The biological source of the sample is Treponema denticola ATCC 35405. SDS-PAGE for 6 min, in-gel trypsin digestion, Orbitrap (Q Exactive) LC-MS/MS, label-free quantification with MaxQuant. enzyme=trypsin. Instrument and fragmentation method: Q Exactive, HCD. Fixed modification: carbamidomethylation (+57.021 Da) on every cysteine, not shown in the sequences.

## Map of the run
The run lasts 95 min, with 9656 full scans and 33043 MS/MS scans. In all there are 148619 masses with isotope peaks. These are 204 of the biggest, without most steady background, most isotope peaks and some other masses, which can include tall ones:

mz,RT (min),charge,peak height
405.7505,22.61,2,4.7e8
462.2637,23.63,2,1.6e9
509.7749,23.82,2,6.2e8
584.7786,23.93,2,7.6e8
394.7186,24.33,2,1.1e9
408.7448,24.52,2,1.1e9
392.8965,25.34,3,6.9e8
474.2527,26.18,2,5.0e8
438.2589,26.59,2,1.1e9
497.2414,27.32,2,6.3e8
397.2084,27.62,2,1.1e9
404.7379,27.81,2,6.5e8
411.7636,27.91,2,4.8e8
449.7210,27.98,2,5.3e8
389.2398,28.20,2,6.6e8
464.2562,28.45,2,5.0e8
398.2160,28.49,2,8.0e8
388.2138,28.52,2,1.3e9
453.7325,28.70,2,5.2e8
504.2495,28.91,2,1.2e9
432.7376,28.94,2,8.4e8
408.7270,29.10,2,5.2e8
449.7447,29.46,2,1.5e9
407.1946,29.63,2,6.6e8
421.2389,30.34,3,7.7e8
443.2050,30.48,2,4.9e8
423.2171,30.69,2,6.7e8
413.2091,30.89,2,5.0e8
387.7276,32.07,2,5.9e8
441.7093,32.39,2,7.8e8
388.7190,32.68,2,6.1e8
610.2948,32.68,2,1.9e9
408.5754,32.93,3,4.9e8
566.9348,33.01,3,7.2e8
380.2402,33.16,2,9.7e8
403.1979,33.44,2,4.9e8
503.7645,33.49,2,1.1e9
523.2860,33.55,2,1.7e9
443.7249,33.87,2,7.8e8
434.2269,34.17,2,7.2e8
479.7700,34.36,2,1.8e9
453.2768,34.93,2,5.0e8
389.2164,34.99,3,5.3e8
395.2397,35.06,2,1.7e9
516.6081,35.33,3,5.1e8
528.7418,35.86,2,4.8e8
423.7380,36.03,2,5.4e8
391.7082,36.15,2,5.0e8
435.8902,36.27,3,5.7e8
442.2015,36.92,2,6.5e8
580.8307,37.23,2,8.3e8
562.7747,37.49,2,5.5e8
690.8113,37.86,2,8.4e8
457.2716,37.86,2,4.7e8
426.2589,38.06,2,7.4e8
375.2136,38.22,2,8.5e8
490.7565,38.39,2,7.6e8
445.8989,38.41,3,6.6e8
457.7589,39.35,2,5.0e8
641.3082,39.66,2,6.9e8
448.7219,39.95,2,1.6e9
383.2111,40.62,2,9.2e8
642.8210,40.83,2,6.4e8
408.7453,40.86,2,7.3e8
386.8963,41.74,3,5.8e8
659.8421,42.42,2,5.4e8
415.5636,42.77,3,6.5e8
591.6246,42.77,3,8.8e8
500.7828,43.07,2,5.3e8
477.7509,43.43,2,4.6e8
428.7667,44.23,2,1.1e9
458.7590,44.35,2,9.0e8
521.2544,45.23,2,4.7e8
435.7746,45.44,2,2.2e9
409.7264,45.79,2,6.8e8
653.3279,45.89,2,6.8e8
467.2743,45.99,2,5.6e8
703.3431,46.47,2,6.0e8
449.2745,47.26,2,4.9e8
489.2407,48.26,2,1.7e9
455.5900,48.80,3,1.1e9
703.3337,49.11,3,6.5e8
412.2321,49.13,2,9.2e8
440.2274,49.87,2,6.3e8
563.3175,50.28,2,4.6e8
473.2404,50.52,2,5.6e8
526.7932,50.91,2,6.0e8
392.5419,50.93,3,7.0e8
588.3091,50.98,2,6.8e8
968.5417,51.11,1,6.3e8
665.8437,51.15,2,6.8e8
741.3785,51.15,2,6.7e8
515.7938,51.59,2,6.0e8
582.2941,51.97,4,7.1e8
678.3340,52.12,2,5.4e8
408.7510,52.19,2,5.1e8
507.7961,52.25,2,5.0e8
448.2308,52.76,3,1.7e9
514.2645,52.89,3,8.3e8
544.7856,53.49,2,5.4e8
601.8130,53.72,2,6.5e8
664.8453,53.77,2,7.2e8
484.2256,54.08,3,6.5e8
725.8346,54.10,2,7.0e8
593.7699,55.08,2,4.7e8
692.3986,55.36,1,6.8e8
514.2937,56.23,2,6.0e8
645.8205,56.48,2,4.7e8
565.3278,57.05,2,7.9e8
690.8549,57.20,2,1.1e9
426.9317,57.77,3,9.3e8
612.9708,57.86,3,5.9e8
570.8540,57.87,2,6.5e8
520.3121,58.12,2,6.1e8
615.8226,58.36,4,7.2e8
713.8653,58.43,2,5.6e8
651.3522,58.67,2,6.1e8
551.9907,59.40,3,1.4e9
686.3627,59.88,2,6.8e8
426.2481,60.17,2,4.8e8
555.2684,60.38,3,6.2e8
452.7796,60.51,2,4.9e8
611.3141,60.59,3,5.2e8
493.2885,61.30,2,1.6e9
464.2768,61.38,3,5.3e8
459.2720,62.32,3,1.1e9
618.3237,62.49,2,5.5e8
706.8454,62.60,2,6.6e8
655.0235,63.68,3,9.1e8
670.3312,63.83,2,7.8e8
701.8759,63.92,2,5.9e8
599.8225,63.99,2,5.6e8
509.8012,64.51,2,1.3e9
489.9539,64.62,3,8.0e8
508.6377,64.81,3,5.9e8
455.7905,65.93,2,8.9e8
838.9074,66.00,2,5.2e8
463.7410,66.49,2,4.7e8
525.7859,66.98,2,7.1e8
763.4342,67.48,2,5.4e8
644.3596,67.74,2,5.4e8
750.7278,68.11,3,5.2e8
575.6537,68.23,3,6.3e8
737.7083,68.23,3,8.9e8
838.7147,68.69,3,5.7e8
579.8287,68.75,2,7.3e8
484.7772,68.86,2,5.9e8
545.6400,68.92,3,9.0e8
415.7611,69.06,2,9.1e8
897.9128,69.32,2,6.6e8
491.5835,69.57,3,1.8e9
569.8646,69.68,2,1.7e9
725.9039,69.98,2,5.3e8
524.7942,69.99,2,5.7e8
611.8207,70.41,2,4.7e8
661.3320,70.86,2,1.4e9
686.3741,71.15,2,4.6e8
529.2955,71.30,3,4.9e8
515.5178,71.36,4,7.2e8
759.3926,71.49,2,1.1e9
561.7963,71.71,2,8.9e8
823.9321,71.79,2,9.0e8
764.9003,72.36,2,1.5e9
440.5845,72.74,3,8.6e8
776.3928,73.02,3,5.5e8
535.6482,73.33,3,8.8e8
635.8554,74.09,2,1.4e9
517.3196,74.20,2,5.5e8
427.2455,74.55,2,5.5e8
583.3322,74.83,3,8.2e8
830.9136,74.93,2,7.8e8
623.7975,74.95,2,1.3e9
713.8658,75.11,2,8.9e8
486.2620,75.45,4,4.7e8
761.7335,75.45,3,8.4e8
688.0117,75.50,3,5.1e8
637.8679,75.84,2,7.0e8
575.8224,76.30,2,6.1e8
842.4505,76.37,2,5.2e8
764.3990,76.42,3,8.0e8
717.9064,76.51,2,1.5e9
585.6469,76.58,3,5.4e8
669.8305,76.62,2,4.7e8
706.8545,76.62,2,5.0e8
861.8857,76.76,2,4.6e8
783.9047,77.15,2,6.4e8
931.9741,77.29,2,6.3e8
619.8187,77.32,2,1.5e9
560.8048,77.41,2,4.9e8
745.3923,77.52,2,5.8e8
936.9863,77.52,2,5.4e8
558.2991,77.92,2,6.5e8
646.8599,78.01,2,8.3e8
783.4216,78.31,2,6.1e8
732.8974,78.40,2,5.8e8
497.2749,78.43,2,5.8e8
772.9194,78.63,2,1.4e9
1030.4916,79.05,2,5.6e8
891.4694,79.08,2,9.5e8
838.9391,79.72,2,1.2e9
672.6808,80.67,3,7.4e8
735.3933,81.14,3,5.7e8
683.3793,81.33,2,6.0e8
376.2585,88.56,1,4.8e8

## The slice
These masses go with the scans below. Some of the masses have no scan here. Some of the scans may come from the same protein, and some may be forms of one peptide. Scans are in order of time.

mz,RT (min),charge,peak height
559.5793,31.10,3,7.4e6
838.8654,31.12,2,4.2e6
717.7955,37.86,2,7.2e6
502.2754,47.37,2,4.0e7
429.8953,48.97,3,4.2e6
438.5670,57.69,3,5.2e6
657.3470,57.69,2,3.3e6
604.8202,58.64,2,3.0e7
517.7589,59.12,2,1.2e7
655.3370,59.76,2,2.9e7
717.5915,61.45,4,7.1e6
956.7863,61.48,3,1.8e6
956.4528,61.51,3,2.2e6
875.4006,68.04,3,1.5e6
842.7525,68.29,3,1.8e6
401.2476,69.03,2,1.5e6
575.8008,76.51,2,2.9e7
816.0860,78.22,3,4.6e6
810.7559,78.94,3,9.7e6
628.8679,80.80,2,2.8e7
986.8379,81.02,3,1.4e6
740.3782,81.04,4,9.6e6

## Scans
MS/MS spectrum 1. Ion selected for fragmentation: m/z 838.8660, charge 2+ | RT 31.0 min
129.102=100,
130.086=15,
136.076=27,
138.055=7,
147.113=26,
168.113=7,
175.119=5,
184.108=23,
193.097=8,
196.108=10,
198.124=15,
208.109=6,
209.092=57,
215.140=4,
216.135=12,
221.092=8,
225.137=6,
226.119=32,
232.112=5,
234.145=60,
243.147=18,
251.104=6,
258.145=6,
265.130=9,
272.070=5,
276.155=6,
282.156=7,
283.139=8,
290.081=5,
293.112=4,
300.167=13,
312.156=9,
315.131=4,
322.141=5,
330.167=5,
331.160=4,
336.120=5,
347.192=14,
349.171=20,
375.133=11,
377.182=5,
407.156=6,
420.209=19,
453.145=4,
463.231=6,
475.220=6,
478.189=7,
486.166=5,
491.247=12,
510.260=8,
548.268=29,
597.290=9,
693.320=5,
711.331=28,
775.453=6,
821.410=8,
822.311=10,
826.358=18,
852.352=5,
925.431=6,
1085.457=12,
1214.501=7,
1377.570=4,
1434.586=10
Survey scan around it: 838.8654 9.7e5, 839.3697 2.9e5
Ion assignments: 147.113: y1, 234.145: y2, 349.171: y3, 420.209: y4, 491.247: y5, 548.268: y6, 711.331: y7, 826.358: y8, 925.431: y9, 1085.457: y10, 1214.501: y11, 1377.570: y12, 1434.586: y13, 243.147: b2, 300.167: b3, 463.231: b4, 129.102: y1-H2O, 130.086: y1-NH3, 216.135: y2-H2O, 331.160: y3-H2O, 693.320: y7-H2O, 225.137: b2-H2O, 226.119: b2-NH3, 282.156: b3-H2O, 283.139: b3-NH3, 193.097: int. GY-CO, 221.092: int. GY, 272.070: int. EC-H2O, 290.081: int. EC, 293.112: int. YE, 315.131: int. GAAD, 336.120: int. DYG, 375.133: int. CVD, 407.156: int. DYGA, 453.145: int. YEC, 136.076: Y immonium
Sequence: NKGYECVDYGAADSK
Match probability: 99%

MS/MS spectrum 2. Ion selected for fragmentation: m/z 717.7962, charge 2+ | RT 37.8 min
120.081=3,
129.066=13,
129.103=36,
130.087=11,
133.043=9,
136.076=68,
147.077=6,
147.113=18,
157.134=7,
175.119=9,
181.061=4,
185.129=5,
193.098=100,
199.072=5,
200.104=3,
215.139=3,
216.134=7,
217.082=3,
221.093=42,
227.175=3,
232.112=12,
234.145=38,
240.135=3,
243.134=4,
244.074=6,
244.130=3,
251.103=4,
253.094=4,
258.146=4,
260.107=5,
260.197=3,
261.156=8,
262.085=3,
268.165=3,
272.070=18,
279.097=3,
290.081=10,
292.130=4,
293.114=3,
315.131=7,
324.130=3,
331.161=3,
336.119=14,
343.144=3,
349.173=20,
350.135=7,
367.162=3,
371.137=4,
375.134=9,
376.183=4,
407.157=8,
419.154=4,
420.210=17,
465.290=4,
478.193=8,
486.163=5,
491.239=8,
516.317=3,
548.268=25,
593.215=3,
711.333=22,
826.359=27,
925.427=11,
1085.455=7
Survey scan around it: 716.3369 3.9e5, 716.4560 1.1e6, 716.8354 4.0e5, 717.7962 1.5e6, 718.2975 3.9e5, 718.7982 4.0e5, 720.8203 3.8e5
Against scan 1, the neutral mass is about 242.14 Da lighter. The peaks in common include scan 1's y2, y3, y4, y6, y7, y8, y9 and y10. Moved by the same mass: scan 1's b4 to 221.093 (b2 here).
Ion assignments: 147.113: y1, 234.145: y2, 349.173: y3, 420.210: y4, 548.268: y6, 711.333: y7, 826.359: y8, 925.427: y9, 1085.455: y10, 221.093: b2, 350.135: b3, 129.103: y1-H2O, 130.087: y1-NH3, 216.134: y2-H2O, 331.161: y3-H2O, 193.098: a2, 129.066: int. GA, 200.104: int. GAA, 232.112: int. CV-CO, 251.103: int. DY-CO, 260.107: int. CV, 262.085: int. EC-CO, 272.070: int. EC-H2O, 279.097: int. DY, 290.081: int. EC, 292.130: int. YGA, 293.114: int. YE, 315.131: int. GAAD, 336.119: int. DYG, 375.134: int. CVD, 407.157: int. DYGA, 133.043: C(cam) immonium, 136.076: Y immonium
Sequence: GYECVDYGAADSK
Match probability: 99%

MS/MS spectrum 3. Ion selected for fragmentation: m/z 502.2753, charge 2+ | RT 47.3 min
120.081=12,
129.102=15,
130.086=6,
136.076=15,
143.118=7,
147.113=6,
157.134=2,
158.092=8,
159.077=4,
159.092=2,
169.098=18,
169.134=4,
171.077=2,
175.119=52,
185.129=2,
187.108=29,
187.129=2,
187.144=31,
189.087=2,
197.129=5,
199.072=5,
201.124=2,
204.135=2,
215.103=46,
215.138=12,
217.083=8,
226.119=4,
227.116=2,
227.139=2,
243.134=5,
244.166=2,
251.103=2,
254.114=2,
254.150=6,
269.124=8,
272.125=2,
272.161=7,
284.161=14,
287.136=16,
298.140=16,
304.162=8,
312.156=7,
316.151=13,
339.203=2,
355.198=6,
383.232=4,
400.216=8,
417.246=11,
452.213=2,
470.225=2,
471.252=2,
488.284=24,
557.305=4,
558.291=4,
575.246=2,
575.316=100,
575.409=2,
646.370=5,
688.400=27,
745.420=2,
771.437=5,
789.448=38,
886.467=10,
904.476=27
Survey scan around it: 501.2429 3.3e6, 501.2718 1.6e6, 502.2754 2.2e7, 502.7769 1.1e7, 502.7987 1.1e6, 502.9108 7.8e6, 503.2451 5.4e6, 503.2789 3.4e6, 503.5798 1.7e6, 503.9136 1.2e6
Ion assignments: 175.119: y1, 304.162: y2, 417.246: y3, 488.284: y4, 575.316: y5, 688.400: y6, 789.448: y7, 904.476: y8, 215.103: b2, 316.151: b3, 158.092: y1-NH3, 287.136: y2-NH3, 400.216: y3-NH3, 471.252: y4-NH3, 557.305: y5-H2O, 558.291: y5-NH3, 771.437: y7-H2O, 886.467: y8-H2O, 298.140: b3-H2O, 187.108: a2, 157.134: int. AI-CO, 159.077: int. SA, 185.129: int. AI, 187.144: int. TL-CO, 189.087: int. DT-CO, 197.129: int. TL-H2O, 199.072: int. DT-H2O, 201.124: int. LS, 215.138: int. TL, 217.083: int. DT, 243.134: int. IE, 254.150: int. LSA-H2O, 272.161: int. LSA
Sequence: VDTLSAIER
Match probability: 99%

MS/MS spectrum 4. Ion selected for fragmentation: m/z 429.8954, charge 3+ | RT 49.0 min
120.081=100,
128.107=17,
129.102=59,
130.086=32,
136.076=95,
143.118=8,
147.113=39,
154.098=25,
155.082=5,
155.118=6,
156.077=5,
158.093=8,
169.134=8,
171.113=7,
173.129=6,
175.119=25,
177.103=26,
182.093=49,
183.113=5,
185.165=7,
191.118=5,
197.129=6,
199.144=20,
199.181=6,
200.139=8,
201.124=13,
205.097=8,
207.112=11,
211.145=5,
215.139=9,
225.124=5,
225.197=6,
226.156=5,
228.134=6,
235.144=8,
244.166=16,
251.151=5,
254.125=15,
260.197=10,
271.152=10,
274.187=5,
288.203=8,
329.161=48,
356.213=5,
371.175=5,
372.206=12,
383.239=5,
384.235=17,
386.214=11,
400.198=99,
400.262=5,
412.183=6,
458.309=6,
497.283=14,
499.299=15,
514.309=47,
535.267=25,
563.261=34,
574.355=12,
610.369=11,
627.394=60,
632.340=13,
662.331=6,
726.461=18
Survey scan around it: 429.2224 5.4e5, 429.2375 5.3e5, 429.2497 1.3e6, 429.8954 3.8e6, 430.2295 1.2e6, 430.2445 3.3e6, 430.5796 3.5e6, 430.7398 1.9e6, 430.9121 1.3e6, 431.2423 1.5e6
Ion assignments: 147.113: y1, 260.197: y2, 244.166: y5²⁺, 574.355: y6, 356.213: y7²⁺, 171.113: b2, 129.102: y1-H2O, 130.086: y1-NH3, 143.118: a2, 120.081: F immonium
Sequence: IGFGSDHSGVALK
Match probability: 99%

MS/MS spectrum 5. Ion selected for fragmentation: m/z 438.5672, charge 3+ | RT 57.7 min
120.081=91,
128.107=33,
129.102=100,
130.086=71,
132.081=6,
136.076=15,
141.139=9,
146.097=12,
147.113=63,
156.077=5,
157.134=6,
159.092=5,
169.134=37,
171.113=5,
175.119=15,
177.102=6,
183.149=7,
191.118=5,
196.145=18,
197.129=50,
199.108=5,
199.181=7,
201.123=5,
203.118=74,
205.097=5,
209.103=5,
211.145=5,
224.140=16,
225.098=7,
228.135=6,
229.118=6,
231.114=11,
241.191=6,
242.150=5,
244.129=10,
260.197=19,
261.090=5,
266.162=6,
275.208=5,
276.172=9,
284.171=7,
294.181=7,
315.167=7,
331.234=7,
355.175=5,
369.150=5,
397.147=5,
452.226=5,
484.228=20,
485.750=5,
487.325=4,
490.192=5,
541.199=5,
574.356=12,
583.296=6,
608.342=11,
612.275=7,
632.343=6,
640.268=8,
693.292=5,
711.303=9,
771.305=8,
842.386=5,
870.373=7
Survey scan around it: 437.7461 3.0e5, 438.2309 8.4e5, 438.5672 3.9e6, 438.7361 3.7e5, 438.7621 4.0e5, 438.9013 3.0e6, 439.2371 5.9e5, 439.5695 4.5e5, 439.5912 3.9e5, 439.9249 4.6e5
Compared with scan 4, the neutral mass is about 26.02 Da heavier. Recurring here: that scan's y1, y2 and y6. Shifted by that mass: scan 4's b2 to 197.129.
Ion assignments: 147.113: y1, 260.197: y2, 331.234: y3, 487.325: y5, 574.356: y6, 485.750: y10²⁺, 197.129: b2, 129.102: y1-H2O, 130.086: y1-NH3, 169.134: a2, 228.135: int. GVA, 244.129: int. SGV, 315.167: int. SGVA, 397.147: int. GSDH, 120.081: F immonium
Sequence: [Delta:H(2)C(2)]-IGFGSDHSGVALK
Match probability: 85%
Alternatives: other (15%)

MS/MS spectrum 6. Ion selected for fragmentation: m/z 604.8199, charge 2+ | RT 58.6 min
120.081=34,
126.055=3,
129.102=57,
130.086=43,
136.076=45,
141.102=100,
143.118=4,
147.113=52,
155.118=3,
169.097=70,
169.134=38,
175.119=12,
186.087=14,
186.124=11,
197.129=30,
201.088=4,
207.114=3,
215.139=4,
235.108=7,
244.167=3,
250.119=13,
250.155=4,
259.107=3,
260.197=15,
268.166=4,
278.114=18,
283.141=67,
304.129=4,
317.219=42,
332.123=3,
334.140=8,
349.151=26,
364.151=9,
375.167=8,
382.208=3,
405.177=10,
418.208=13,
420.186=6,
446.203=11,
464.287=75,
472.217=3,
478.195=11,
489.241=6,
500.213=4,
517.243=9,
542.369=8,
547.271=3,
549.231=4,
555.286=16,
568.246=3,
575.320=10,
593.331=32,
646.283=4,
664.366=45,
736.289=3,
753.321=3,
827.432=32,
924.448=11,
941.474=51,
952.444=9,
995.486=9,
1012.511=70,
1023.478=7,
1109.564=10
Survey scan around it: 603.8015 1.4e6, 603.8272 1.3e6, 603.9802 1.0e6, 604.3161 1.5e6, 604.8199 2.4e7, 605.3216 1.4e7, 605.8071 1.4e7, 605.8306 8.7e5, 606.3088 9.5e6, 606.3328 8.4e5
Ion assignments: 147.113: y1, 260.197: y2, 317.219: y3, 464.287: y4, 593.331: y5, 664.366: y6, 827.432: y7, 941.474: y8, 1012.511: y9, 1109.564: y10, 555.286: y10²⁺, 197.129: b2, 268.166: b3, 382.208: b4, 129.102: y1-H2O, 130.086: y1-NH3, 575.320: y5-H2O, 924.448: y8-NH3, 995.486: y9-NH3, 250.155: b3-H2O, 169.134: a2, 141.102: int. PA-CO, 169.097: int. PA, 186.087: int. AN, 201.088: int. AE, 207.114: int. YA-CO, 235.108: int. YA, 250.119: int. NY-CO, 278.114: int. NY, 283.141: int. PAN, 334.140: int. EFG, 349.151: int. ANY, 364.151: int. YAE, 405.177: int. AEFG, 420.186: int. ANYA, 446.203: int. PANY, 478.195: int. NYAE, 517.243: int. PANYA, 646.283: int. PANYAE, 120.081: F immonium, 136.076: Y immonium
Sequence: VPANYAEFGLK
Match probability: 99%

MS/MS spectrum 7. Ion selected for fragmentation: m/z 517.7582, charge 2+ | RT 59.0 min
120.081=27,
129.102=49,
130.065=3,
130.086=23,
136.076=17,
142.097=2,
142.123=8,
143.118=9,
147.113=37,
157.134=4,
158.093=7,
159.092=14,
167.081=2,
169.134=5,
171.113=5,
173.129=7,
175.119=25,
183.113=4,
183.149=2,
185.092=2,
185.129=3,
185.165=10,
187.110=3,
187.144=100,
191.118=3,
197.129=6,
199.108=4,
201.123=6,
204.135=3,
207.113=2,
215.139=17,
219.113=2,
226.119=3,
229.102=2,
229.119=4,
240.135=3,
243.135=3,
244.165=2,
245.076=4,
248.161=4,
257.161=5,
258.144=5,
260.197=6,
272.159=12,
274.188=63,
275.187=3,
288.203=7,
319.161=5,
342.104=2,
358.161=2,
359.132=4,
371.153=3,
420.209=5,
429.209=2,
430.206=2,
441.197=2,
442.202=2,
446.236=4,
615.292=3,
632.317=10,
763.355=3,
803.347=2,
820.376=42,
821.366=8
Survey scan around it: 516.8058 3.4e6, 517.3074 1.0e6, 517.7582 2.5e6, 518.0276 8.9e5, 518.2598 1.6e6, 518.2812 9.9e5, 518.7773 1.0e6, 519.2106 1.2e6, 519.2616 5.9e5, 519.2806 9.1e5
Ion assignments: 175.119: y1, 274.188: y2, 446.236: y4, 632.317: y5, 763.355: y6, 820.376: y7, 215.139: b2, 272.159: b3, 158.093: y1-NH3, 257.161: y2-NH3, 429.209: y4-NH3, 615.292: y5-NH3, 803.347: y7-NH3, 197.129: b2-H2O, 187.144: a2, 244.165: a3, 143.118: int. IG-CO, 171.113: int. IG, 159.092: W immonium
Sequence: TIGMWGDVR
Match probability: 99%

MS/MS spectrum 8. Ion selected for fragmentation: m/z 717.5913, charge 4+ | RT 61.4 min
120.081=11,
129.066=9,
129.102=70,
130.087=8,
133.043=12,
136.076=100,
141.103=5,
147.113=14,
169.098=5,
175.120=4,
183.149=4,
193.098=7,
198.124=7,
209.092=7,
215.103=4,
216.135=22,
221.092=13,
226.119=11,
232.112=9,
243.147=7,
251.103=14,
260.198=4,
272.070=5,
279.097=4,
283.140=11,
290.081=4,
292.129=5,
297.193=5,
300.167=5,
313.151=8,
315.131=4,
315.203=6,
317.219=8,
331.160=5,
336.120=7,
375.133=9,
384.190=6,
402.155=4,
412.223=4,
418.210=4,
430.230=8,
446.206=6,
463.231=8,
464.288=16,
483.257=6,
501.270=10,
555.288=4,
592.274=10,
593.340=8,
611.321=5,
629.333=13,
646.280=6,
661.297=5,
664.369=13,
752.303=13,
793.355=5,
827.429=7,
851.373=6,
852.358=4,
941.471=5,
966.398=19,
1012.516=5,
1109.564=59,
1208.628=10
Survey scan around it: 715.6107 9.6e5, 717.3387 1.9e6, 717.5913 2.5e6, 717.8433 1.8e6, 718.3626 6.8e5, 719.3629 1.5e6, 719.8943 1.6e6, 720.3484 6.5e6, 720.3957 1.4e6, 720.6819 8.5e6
Ion assignments: 147.113: y1, 260.198: y2, 317.219: y3, 464.288: y4, 664.369: y6, 827.429: y7, 941.471: y8, 1012.516: y9, 1109.564: y10, 555.288: y10²⁺, 1208.628: y11, 243.147: b2, 300.167: b3, 463.231: b4, 592.274: b5, 752.303: b6, 851.373: b7, 966.398: b8, 129.102: y1-H2O, 130.087: y1-NH3, 226.119: b2-NH3, 283.140: b3-NH3, 446.206: b4-NH3, 129.066: int. GA, 141.103: int. PA-CO, 169.098: int. PA, 193.098: int. GY-CO, 198.124: int. SK-H2O, 215.103: int. VD, 216.135: int. SK, 221.092: int. GY, 251.103: int. DY-CO, 272.070: int. EC-H2O, 279.097: int. DY, 290.081: int. EC, 292.129: int. YGA, 297.193: int. SKV-H2O, 313.151: int. DSK-H2O, 315.131: int. GAAD, 315.203: int. SKV, 331.160: int. DSK, 336.120: int. DYG, 375.133: int. CVD, 430.230: int. DSKV, 646.280: int. PANYAE, 120.081: F immonium, 133.043: C(cam) immonium, 136.076: Y immonium
Sequence: NKGYECVDYGAADSKVPANYAEFGLK picked at isotope +1
Match probability: 99%

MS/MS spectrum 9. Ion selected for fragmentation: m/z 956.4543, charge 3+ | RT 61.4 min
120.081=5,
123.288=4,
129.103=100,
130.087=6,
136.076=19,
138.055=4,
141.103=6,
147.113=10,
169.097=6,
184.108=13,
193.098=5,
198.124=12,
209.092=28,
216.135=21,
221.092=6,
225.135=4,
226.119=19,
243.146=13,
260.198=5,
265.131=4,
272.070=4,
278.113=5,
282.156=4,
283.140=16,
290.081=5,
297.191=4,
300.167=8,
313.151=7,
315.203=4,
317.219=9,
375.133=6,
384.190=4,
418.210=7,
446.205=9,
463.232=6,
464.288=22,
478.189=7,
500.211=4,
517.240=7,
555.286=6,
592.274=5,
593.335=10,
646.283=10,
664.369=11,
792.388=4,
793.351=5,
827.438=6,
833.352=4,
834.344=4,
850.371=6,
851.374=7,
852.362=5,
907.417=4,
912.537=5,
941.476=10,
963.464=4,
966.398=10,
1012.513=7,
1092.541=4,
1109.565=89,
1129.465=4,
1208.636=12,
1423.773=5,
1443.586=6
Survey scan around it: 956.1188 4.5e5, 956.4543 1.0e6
Ion assignments: 147.113: y1, 260.198: y2, 317.219: y3, 464.288: y4, 593.335: y5, 664.369: y6, 827.438: y7, 941.476: y8, 1012.513: y9, 1109.565: y10, 555.286: y10²⁺, 1208.636: y11, 1423.773: y13, 243.146: b2, 300.167: b3, 463.232: b4, 592.274: b5, 851.374: b7, 966.398: b8, 1129.465: b9, 1443.586: b13, 129.103: y1-H2O, 130.087: y1-NH3, 1092.541: y10-NH3, 225.135: b2-H2O, 226.119: b2-NH3, 282.156: b3-H2O, 283.140: b3-NH3, 446.205: b4-NH3, 834.344: b7-NH3, 141.103: int. PA-CO, 169.097: int. PA, 193.098: int. GY-CO, 198.124: int. SK-H2O, 216.135: int. SK, 221.092: int. GY, 272.070: int. EC-H2O, 278.113: int. NY, 290.081: int. EC, 297.191: int. SKV-H2O, 315.203: int. SKV, 375.133: int. CVD, 517.240: int. PANYA, 646.283: int. PANYAE, 120.081: F immonium, 136.076: Y immonium
Sequence: NKGYECVDYGAADSKVPANYAEFGLK picked at isotope +1
Match probability: 99%

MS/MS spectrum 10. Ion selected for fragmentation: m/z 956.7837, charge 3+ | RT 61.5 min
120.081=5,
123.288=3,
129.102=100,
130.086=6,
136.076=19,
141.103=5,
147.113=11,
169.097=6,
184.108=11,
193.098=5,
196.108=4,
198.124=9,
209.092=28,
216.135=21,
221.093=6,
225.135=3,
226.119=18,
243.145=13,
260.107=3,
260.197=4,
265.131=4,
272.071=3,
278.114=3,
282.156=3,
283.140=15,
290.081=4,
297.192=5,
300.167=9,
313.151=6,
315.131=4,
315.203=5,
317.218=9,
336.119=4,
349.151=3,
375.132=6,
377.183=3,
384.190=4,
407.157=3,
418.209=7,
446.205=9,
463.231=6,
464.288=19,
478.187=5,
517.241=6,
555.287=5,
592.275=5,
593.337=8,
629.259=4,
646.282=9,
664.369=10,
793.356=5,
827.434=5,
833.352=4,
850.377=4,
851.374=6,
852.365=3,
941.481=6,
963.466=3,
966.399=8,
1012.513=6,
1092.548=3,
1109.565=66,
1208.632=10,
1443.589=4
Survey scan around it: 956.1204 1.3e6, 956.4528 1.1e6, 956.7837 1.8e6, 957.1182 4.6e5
Ion assignments: 147.113: y1, 260.197: y2, 317.218: y3, 464.288: y4, 593.337: y5, 664.369: y6, 827.434: y7, 941.481: y8, 1012.513: y9, 1109.565: y10, 555.287: y10²⁺, 1208.632: y11, 243.145: b2, 300.167: b3, 463.231: b4, 592.275: b5, 851.374: b7, 966.399: b8, 629.259: b11²⁺, 1443.589: b13, 129.102: y1-H2O, 130.086: y1-NH3, 1092.548: y10-NH3, 225.135: b2-H2O, 226.119: b2-NH3, 282.156: b3-H2O, 283.140: b3-NH3, 446.205: b4-NH3, 141.103: int. PA-CO, 169.097: int. PA, 193.098: int. GY-CO, 198.124: int. SK-H2O, 216.135: int. SK, 221.093: int. GY, 260.107: int. CV, 272.071: int. EC-H2O, 278.114: int. NY, 290.081: int. EC, 297.192: int. SKV-H2O, 315.131: int. GAAD, 315.203: int. SKV, 336.119: int. DYG, 349.151: int. ANY, 375.132: int. CVD, 407.157: int. DYGA, 517.241: int. PANYA, 646.282: int. PANYAE, 120.081: F immonium, 136.076: Y immonium
Sequence: NKGYECVDYGAADSKVPANYAEFGLK picked at isotope +2
Match probability: 99%

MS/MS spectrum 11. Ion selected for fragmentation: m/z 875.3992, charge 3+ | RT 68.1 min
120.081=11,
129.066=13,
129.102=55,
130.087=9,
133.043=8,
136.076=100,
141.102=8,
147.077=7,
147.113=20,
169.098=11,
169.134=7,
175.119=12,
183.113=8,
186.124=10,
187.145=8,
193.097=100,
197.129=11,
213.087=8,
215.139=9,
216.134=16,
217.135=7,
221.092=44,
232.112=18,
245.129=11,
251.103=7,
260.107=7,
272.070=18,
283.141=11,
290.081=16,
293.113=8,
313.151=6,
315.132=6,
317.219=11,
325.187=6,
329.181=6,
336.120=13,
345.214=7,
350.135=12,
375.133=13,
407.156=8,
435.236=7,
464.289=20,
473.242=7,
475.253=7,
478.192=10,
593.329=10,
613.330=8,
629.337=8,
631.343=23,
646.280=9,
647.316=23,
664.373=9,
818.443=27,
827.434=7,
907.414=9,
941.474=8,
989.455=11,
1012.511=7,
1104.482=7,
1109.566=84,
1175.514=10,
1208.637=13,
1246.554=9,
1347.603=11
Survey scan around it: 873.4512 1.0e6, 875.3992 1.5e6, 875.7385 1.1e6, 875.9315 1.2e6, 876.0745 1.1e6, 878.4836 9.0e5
Relative to scan 2, the neutral mass is about 1189.60 Da heavier. Recurring here: scan 2's b2, b3 and y1.
Ion assignments: 147.113: y1, 317.219: y3, 464.289: y4, 593.329: y5, 664.373: y6, 827.434: y7, 941.474: y8, 1012.511: y9, 1109.566: y10, 1208.637: y11, 221.092: b2, 350.135: b3, 129.102: y1-H2O, 130.087: y1-NH3, 193.097: a2, 129.066: int. GA, 141.102: int. PA-CO, 169.098: int. PA, 169.134: int. VP-CO, 197.129: int. VP, 216.134: int. SK, 232.112: int. CV-CO, 260.107: int. CV, 272.070: int. EC-H2O, 283.141: int. PAN, 290.081: int. EC, 293.113: int. YE, 315.132: int. GAAD, 336.120: int. DYG, 375.133: int. CVD, 407.156: int. DYGA, 478.192: int. NYAE, 646.280: int. PANYAE, 120.081: F immonium, 133.043: C(cam) immonium, 136.076: Y immonium
Sequence: GYECVDYGAADSKVPANYAEFGLK
Match probability: 90%

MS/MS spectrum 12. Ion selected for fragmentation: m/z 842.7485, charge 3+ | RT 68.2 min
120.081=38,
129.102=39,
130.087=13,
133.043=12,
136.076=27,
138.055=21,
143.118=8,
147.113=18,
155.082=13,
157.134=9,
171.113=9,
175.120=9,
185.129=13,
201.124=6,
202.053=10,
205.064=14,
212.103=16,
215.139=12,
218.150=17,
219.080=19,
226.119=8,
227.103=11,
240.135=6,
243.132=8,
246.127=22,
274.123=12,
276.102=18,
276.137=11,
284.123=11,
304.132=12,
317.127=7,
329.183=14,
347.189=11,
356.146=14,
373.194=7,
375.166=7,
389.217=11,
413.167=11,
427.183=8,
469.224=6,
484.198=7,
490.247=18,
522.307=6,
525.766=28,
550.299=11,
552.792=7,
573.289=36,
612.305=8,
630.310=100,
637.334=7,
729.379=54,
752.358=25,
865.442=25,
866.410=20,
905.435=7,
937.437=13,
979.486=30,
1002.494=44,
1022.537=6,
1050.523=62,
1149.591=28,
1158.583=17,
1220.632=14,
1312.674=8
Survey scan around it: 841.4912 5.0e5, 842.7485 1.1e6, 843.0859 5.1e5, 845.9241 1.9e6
Ion assignments: 147.113: y1, 218.150: y2, 573.289: y5, 630.310: y6, 729.379: y7, 1002.494: y9, 1158.583: y11, 185.129: b2, 550.299: b5, 637.334: b6, 752.358: b7, 865.442: b8, 979.486: b9, 490.247: b9²⁺, 1050.523: b10, 525.766: b10²⁺, 1149.591: b11, 1220.632: b12, 129.102: y1-H2O, 130.087: y1-NH3, 201.124: y2-NH3, 329.183: y3-H2O, 612.305: y6-H2O, 157.134: a2, 522.307: a5, 143.118: int. AV-CO, 155.082: int. GP, 171.113: int. AV, 205.064: int. M[Oxidation]G, 219.080: int. AM[Oxidation], 227.103: int. PE, 246.127: int. CI-CO, 274.123: int. CI, 276.102: int. AM[Oxidation]G, 284.123: int. GPE, 304.132: int. M[Oxidation]GV, 317.127: int. GVC, 356.146: int. PEE, 373.194: int. VCI, 413.167: int. GPEE, 427.183: int. PEEA, 133.043: C(cam) immonium
Sequence: LAVEHSDINAVAM[Oxidation]GVCIVGPEEAK picked at isotope +1
Match probability: 90%

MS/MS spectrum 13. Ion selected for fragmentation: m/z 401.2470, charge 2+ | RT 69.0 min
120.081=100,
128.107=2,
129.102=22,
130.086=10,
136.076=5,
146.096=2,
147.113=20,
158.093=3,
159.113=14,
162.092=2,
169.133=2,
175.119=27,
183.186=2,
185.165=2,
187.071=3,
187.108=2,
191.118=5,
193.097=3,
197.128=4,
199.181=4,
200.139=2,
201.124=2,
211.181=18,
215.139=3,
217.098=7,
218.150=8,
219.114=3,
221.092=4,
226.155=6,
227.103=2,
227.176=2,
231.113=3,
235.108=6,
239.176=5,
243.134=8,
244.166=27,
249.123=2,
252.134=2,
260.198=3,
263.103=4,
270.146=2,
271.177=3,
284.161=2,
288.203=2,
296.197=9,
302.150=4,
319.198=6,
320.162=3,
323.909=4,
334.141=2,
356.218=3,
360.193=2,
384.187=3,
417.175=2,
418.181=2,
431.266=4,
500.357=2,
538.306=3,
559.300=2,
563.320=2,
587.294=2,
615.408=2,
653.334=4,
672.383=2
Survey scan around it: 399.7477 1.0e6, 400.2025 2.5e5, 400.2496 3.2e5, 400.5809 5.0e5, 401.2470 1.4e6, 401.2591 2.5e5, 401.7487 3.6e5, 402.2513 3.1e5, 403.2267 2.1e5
Ion assignments: 147.113: y1, 244.166: y2, 563.320: y5, 239.176: b2, 296.197: b3, 129.102: y1-H2O, 130.086: y1-NH3, 226.155: y2-H2O, 211.181: a2, 320.162: int. GYV, 360.193: int. YVP, 136.076: Y immonium
Sequence: [Delta:H(2)C(2)]-VLGYVPK
Match probability: 90%

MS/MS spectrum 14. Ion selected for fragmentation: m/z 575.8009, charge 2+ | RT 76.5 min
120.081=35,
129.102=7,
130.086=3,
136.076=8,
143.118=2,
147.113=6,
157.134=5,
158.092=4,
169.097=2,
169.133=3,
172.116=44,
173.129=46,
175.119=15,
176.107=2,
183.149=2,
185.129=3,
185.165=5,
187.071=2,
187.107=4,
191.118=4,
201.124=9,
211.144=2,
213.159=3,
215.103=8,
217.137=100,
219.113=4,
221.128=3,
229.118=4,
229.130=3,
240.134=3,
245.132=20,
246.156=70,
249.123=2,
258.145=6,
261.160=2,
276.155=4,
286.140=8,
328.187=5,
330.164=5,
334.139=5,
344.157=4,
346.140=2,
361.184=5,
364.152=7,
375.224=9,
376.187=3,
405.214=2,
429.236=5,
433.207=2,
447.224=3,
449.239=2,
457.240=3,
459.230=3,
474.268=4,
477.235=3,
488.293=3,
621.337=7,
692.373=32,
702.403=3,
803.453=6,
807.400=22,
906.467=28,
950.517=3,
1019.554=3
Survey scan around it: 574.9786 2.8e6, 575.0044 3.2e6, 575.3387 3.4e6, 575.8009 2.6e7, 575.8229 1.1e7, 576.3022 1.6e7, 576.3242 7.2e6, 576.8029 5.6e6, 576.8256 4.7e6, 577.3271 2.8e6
Ion assignments: 175.119: y1, 246.156: y2, 361.184: y3, 474.268: y4, 621.337: y5, 692.373: y6, 807.400: y7, 906.467: y8, 1019.554: y9, 245.132: b2, 459.230: b4, 158.092: y1-NH3, 229.130: y2-NH3, 344.157: y3-NH3, 457.240: y4-NH3, 217.137: a2, 185.165: int. IV-CO, 187.071: int. DA, 187.107: int. VD-CO, 191.118: int. AF-CO, 201.124: int. LD-CO, 213.159: int. IV, 215.103: int. VD, 219.113: int. AF, 229.118: int. LD, 261.160: int. FL, 286.140: int. VDA, 328.187: int. IVD, 334.139: int. DAF, 376.187: int. FLD, 433.207: int. VDAF, 447.224: int. DAFL, 120.081: F immonium
Sequence: MIVDAFLDAR
Match probability: 99%

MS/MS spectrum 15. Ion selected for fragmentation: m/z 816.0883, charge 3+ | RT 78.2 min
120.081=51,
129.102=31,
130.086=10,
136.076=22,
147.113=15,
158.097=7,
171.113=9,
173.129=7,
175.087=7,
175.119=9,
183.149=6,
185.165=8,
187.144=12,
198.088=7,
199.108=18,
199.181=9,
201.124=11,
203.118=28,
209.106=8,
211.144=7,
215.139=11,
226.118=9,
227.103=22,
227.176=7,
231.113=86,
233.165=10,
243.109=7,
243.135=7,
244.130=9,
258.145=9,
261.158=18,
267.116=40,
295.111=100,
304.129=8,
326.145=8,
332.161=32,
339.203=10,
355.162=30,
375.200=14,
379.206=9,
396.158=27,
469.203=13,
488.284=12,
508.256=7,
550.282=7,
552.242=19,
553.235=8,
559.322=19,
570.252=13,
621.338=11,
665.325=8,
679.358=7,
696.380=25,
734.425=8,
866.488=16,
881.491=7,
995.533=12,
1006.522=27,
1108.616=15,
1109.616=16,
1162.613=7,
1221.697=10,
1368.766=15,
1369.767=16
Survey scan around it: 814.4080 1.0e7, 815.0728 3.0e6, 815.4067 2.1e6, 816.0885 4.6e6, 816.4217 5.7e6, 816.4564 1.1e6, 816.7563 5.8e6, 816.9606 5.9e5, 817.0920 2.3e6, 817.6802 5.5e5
Ion assignments: 147.113: y1, 261.158: y2, 375.200: y3, 488.284: y4, 559.322: y5, 696.380: y6, 866.488: y8, 995.533: y9, 1108.616: y10, 1221.697: y11, 1368.766: y12, 295.111: b2, 396.158: b3, 129.102: y1-H2O, 130.086: y1-NH3, 244.130: y2-NH3, 679.358: y6-NH3, 231.113: b2-CH4SO, 332.161: b3-CH4SO, 267.116: a2, 355.162: int. PEQ, 469.203: int. PEQN, 570.252: int. PEQNT, 120.081: F immonium, 1109.616: y10 13C, 1369.767: y12 13C
Sequence: M[Oxidation]FTPEQNTIFILEGIHALNNK
Match probability: 99%

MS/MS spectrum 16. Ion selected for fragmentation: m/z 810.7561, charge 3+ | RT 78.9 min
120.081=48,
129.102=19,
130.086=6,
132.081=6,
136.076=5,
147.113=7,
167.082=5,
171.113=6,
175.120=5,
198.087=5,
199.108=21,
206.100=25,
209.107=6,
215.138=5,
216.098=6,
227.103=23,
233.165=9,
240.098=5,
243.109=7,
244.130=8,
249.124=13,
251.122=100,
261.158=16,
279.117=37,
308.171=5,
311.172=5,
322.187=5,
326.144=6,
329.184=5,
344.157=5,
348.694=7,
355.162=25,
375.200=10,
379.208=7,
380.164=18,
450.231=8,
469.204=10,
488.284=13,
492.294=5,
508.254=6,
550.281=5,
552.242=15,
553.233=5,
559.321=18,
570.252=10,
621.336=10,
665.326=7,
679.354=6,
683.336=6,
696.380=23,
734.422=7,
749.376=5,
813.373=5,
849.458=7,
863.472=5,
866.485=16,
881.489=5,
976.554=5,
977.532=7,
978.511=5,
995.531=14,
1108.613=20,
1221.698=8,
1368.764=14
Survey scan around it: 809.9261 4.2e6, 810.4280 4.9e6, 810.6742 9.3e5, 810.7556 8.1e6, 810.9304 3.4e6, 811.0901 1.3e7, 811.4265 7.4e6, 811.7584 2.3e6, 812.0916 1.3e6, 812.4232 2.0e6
Relative to scan 15, this peptide measures about 16.00 Da lighter. The peaks in common include scan 15's y4, y5, y6, y8, y9, y10, y11 and y12. Shifted by that mass: that scan's b2 to 279.117, b3 to 380.164.
Ion assignments: 147.113: y1, 261.158: y2, 375.200: y3, 488.284: y4, 559.321: y5, 696.380: y6, 348.694: y6²⁺, 866.485: y8, 995.531: y9, 1108.613: y10, 1221.698: y11, 1368.764: y12, 977.532: y17²⁺, 279.117: b2, 380.164: b3, 129.102: y1-H2O, 130.086: y1-NH3, 244.130: y2-NH3, 679.354: y6-NH3, 849.458: y8-NH3, 978.511: y9-NH3, 251.122: a2, 171.113: int. GI, 198.087: int. NT-H2O, 199.108: int. TP, 215.138: int. TI, 216.098: int. NT, 227.103: int. PE, 243.109: int. QN, 249.124: int. FT, 308.171: int. GIH, 311.172: int. NTI-H2O, 322.187: int. IHA, 326.144: int. QNT-H2O, 329.184: int. NTI, 344.157: int. QNT, 355.162: int. PEQ, 379.208: int. GIHA, 469.204: int. PEQN, 570.252: int. PEQNT, 683.336: int. PEQNTI, 120.081: F immonium
Sequence: MFTPEQNTIFILEGIHALNNK
Match probability: 99%

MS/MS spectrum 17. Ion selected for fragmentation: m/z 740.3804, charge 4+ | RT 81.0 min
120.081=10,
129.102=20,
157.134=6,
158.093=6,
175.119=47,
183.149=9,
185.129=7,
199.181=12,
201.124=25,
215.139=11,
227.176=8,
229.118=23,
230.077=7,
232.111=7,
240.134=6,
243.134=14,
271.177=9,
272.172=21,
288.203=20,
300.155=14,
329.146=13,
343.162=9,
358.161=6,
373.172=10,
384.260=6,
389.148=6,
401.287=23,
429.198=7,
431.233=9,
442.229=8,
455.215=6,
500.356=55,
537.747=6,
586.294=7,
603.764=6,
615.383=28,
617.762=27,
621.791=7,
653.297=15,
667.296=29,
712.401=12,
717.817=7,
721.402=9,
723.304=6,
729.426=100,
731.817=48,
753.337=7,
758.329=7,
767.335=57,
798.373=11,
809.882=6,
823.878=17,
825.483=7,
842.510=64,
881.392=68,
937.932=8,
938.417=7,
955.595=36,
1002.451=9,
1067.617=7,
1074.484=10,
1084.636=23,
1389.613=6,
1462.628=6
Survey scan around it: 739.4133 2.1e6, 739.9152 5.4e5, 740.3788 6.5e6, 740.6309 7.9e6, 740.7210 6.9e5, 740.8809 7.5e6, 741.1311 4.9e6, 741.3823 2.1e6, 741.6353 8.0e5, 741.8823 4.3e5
Ion assignments: 175.119: y1, 288.203: y2, 401.287: y3, 500.356: y4, 615.383: y5, 729.426: y6, 842.510: y7, 955.595: y8, 1084.636: y9, 373.172: b3, 586.294: b5, 798.373: b7, 1074.484: b9, 537.747: b9²⁺, 617.762: b10²⁺, 667.296: b11²⁺, 1462.628: b12, 731.817: b12²⁺, 767.335: b13²⁺, 823.878: b14²⁺, 881.392: b15²⁺, 937.932: b16²⁺, 1002.451: b17²⁺, 158.093: y1-NH3, 271.177: y2-NH3, 384.260: y3-NH3, 712.401: y6-NH3, 825.483: y7-NH3, 1067.617: y9-NH3, 240.134: b2-H2O, 723.304: b12-NH3²⁺, 758.329: b13-H2O²⁺, 157.134: int. AL-CO, 185.129: int. AL, 199.181: int. LL-CO, 201.124: int. VE-CO, 215.139: int. IE-CO, 227.176: int. LL, 229.118: int. VE, 230.077: int. ND, 243.134: int. IE, 300.155: int. VEA, 329.146: int. NDV, 343.162: int. LND, 358.161: int. DIE, 389.148: int. ECV, 429.198: int. EALD, 442.229: int. LNDV, 120.081: F immonium
Sequence: KEDGRPDFECVEALDIELLNDVLLR
Match probability: 99%

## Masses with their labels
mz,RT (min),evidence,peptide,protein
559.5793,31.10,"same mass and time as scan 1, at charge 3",NKGYECVDYGAADSK,rpiB
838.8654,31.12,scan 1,NKGYECVDYGAADSK,rpiB
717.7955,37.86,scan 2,GYECVDYGAADSK,rpiB
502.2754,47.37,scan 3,VDTLSAIER,rpiB
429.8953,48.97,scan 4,IGFGSDHSGVALK,rpiB
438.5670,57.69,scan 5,[Delta:H(2)C(2)]-IGFGSDHSGVALK,rpiB
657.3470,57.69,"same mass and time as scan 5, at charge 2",[Delta:H(2)C(2)]-IGFGSDHSGVALK,rpiB
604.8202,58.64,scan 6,VPANYAEFGLK,rpiB
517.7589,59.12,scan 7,TIGMWGDVR,Phosphoribulokinase/uridine kinase family protein (Q73KC9)
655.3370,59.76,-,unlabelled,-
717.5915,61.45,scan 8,NKGYECVDYGAADSKVPANYAEFGLK picked at isotope +1,rpiB
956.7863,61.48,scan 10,NKGYECVDYGAADSKVPANYAEFGLK picked at isotope +2,rpiB
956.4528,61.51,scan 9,NKGYECVDYGAADSKVPANYAEFGLK picked at isotope +1,rpiB
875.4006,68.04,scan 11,GYECVDYGAADSKVPANYAEFGLK,rpiB
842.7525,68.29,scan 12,LAVEHSDINAVAM[Oxidation]GVCIVGPEEAK picked at isotope +1,rpiB
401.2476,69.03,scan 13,[Delta:H(2)C(2)]-VLGYVPK,Phosphoribulokinase/uridine kinase family protein (Q73KC9)
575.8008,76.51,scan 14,MIVDAFLDAR,rpiB
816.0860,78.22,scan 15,M[Oxidation]FTPEQNTIFILEGIHALNNK,Phosphoribulokinase/uridine kinase family protein (Q73KC9)
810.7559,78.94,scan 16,MFTPEQNTIFILEGIHALNNK,Phosphoribulokinase/uridine kinase family protein (Q73KC9)
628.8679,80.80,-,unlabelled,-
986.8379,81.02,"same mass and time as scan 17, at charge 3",KEDGRPDFECVEALDIELLNDVLLR,Phosphoribulokinase/uridine kinase family protein (Q73KC9)
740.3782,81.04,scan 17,KEDGRPDFECVEALDIELLNDVLLR,Phosphoribulokinase/uridine kinase family protein (Q73KC9)

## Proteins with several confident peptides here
- Scans 1, 2, 3, 4, 5, 6, 8, 9, 10, 11, 12 and 14: 9 peptides of Ribose 5-phosphate isomerase B (rpiB, Q73QU1). These scans cover residues 3-15, 24-49, 95-128 and 138-146 of its 150 residues.
- Scans 7, 13, 15, 16 and 17: 4 peptides of Phosphoribulokinase/uridine kinase family protein (TDE_2289, Q73KC9). These scans cover residues 310-316, 333-357, 382-402 and 456-464 of its 550 residues.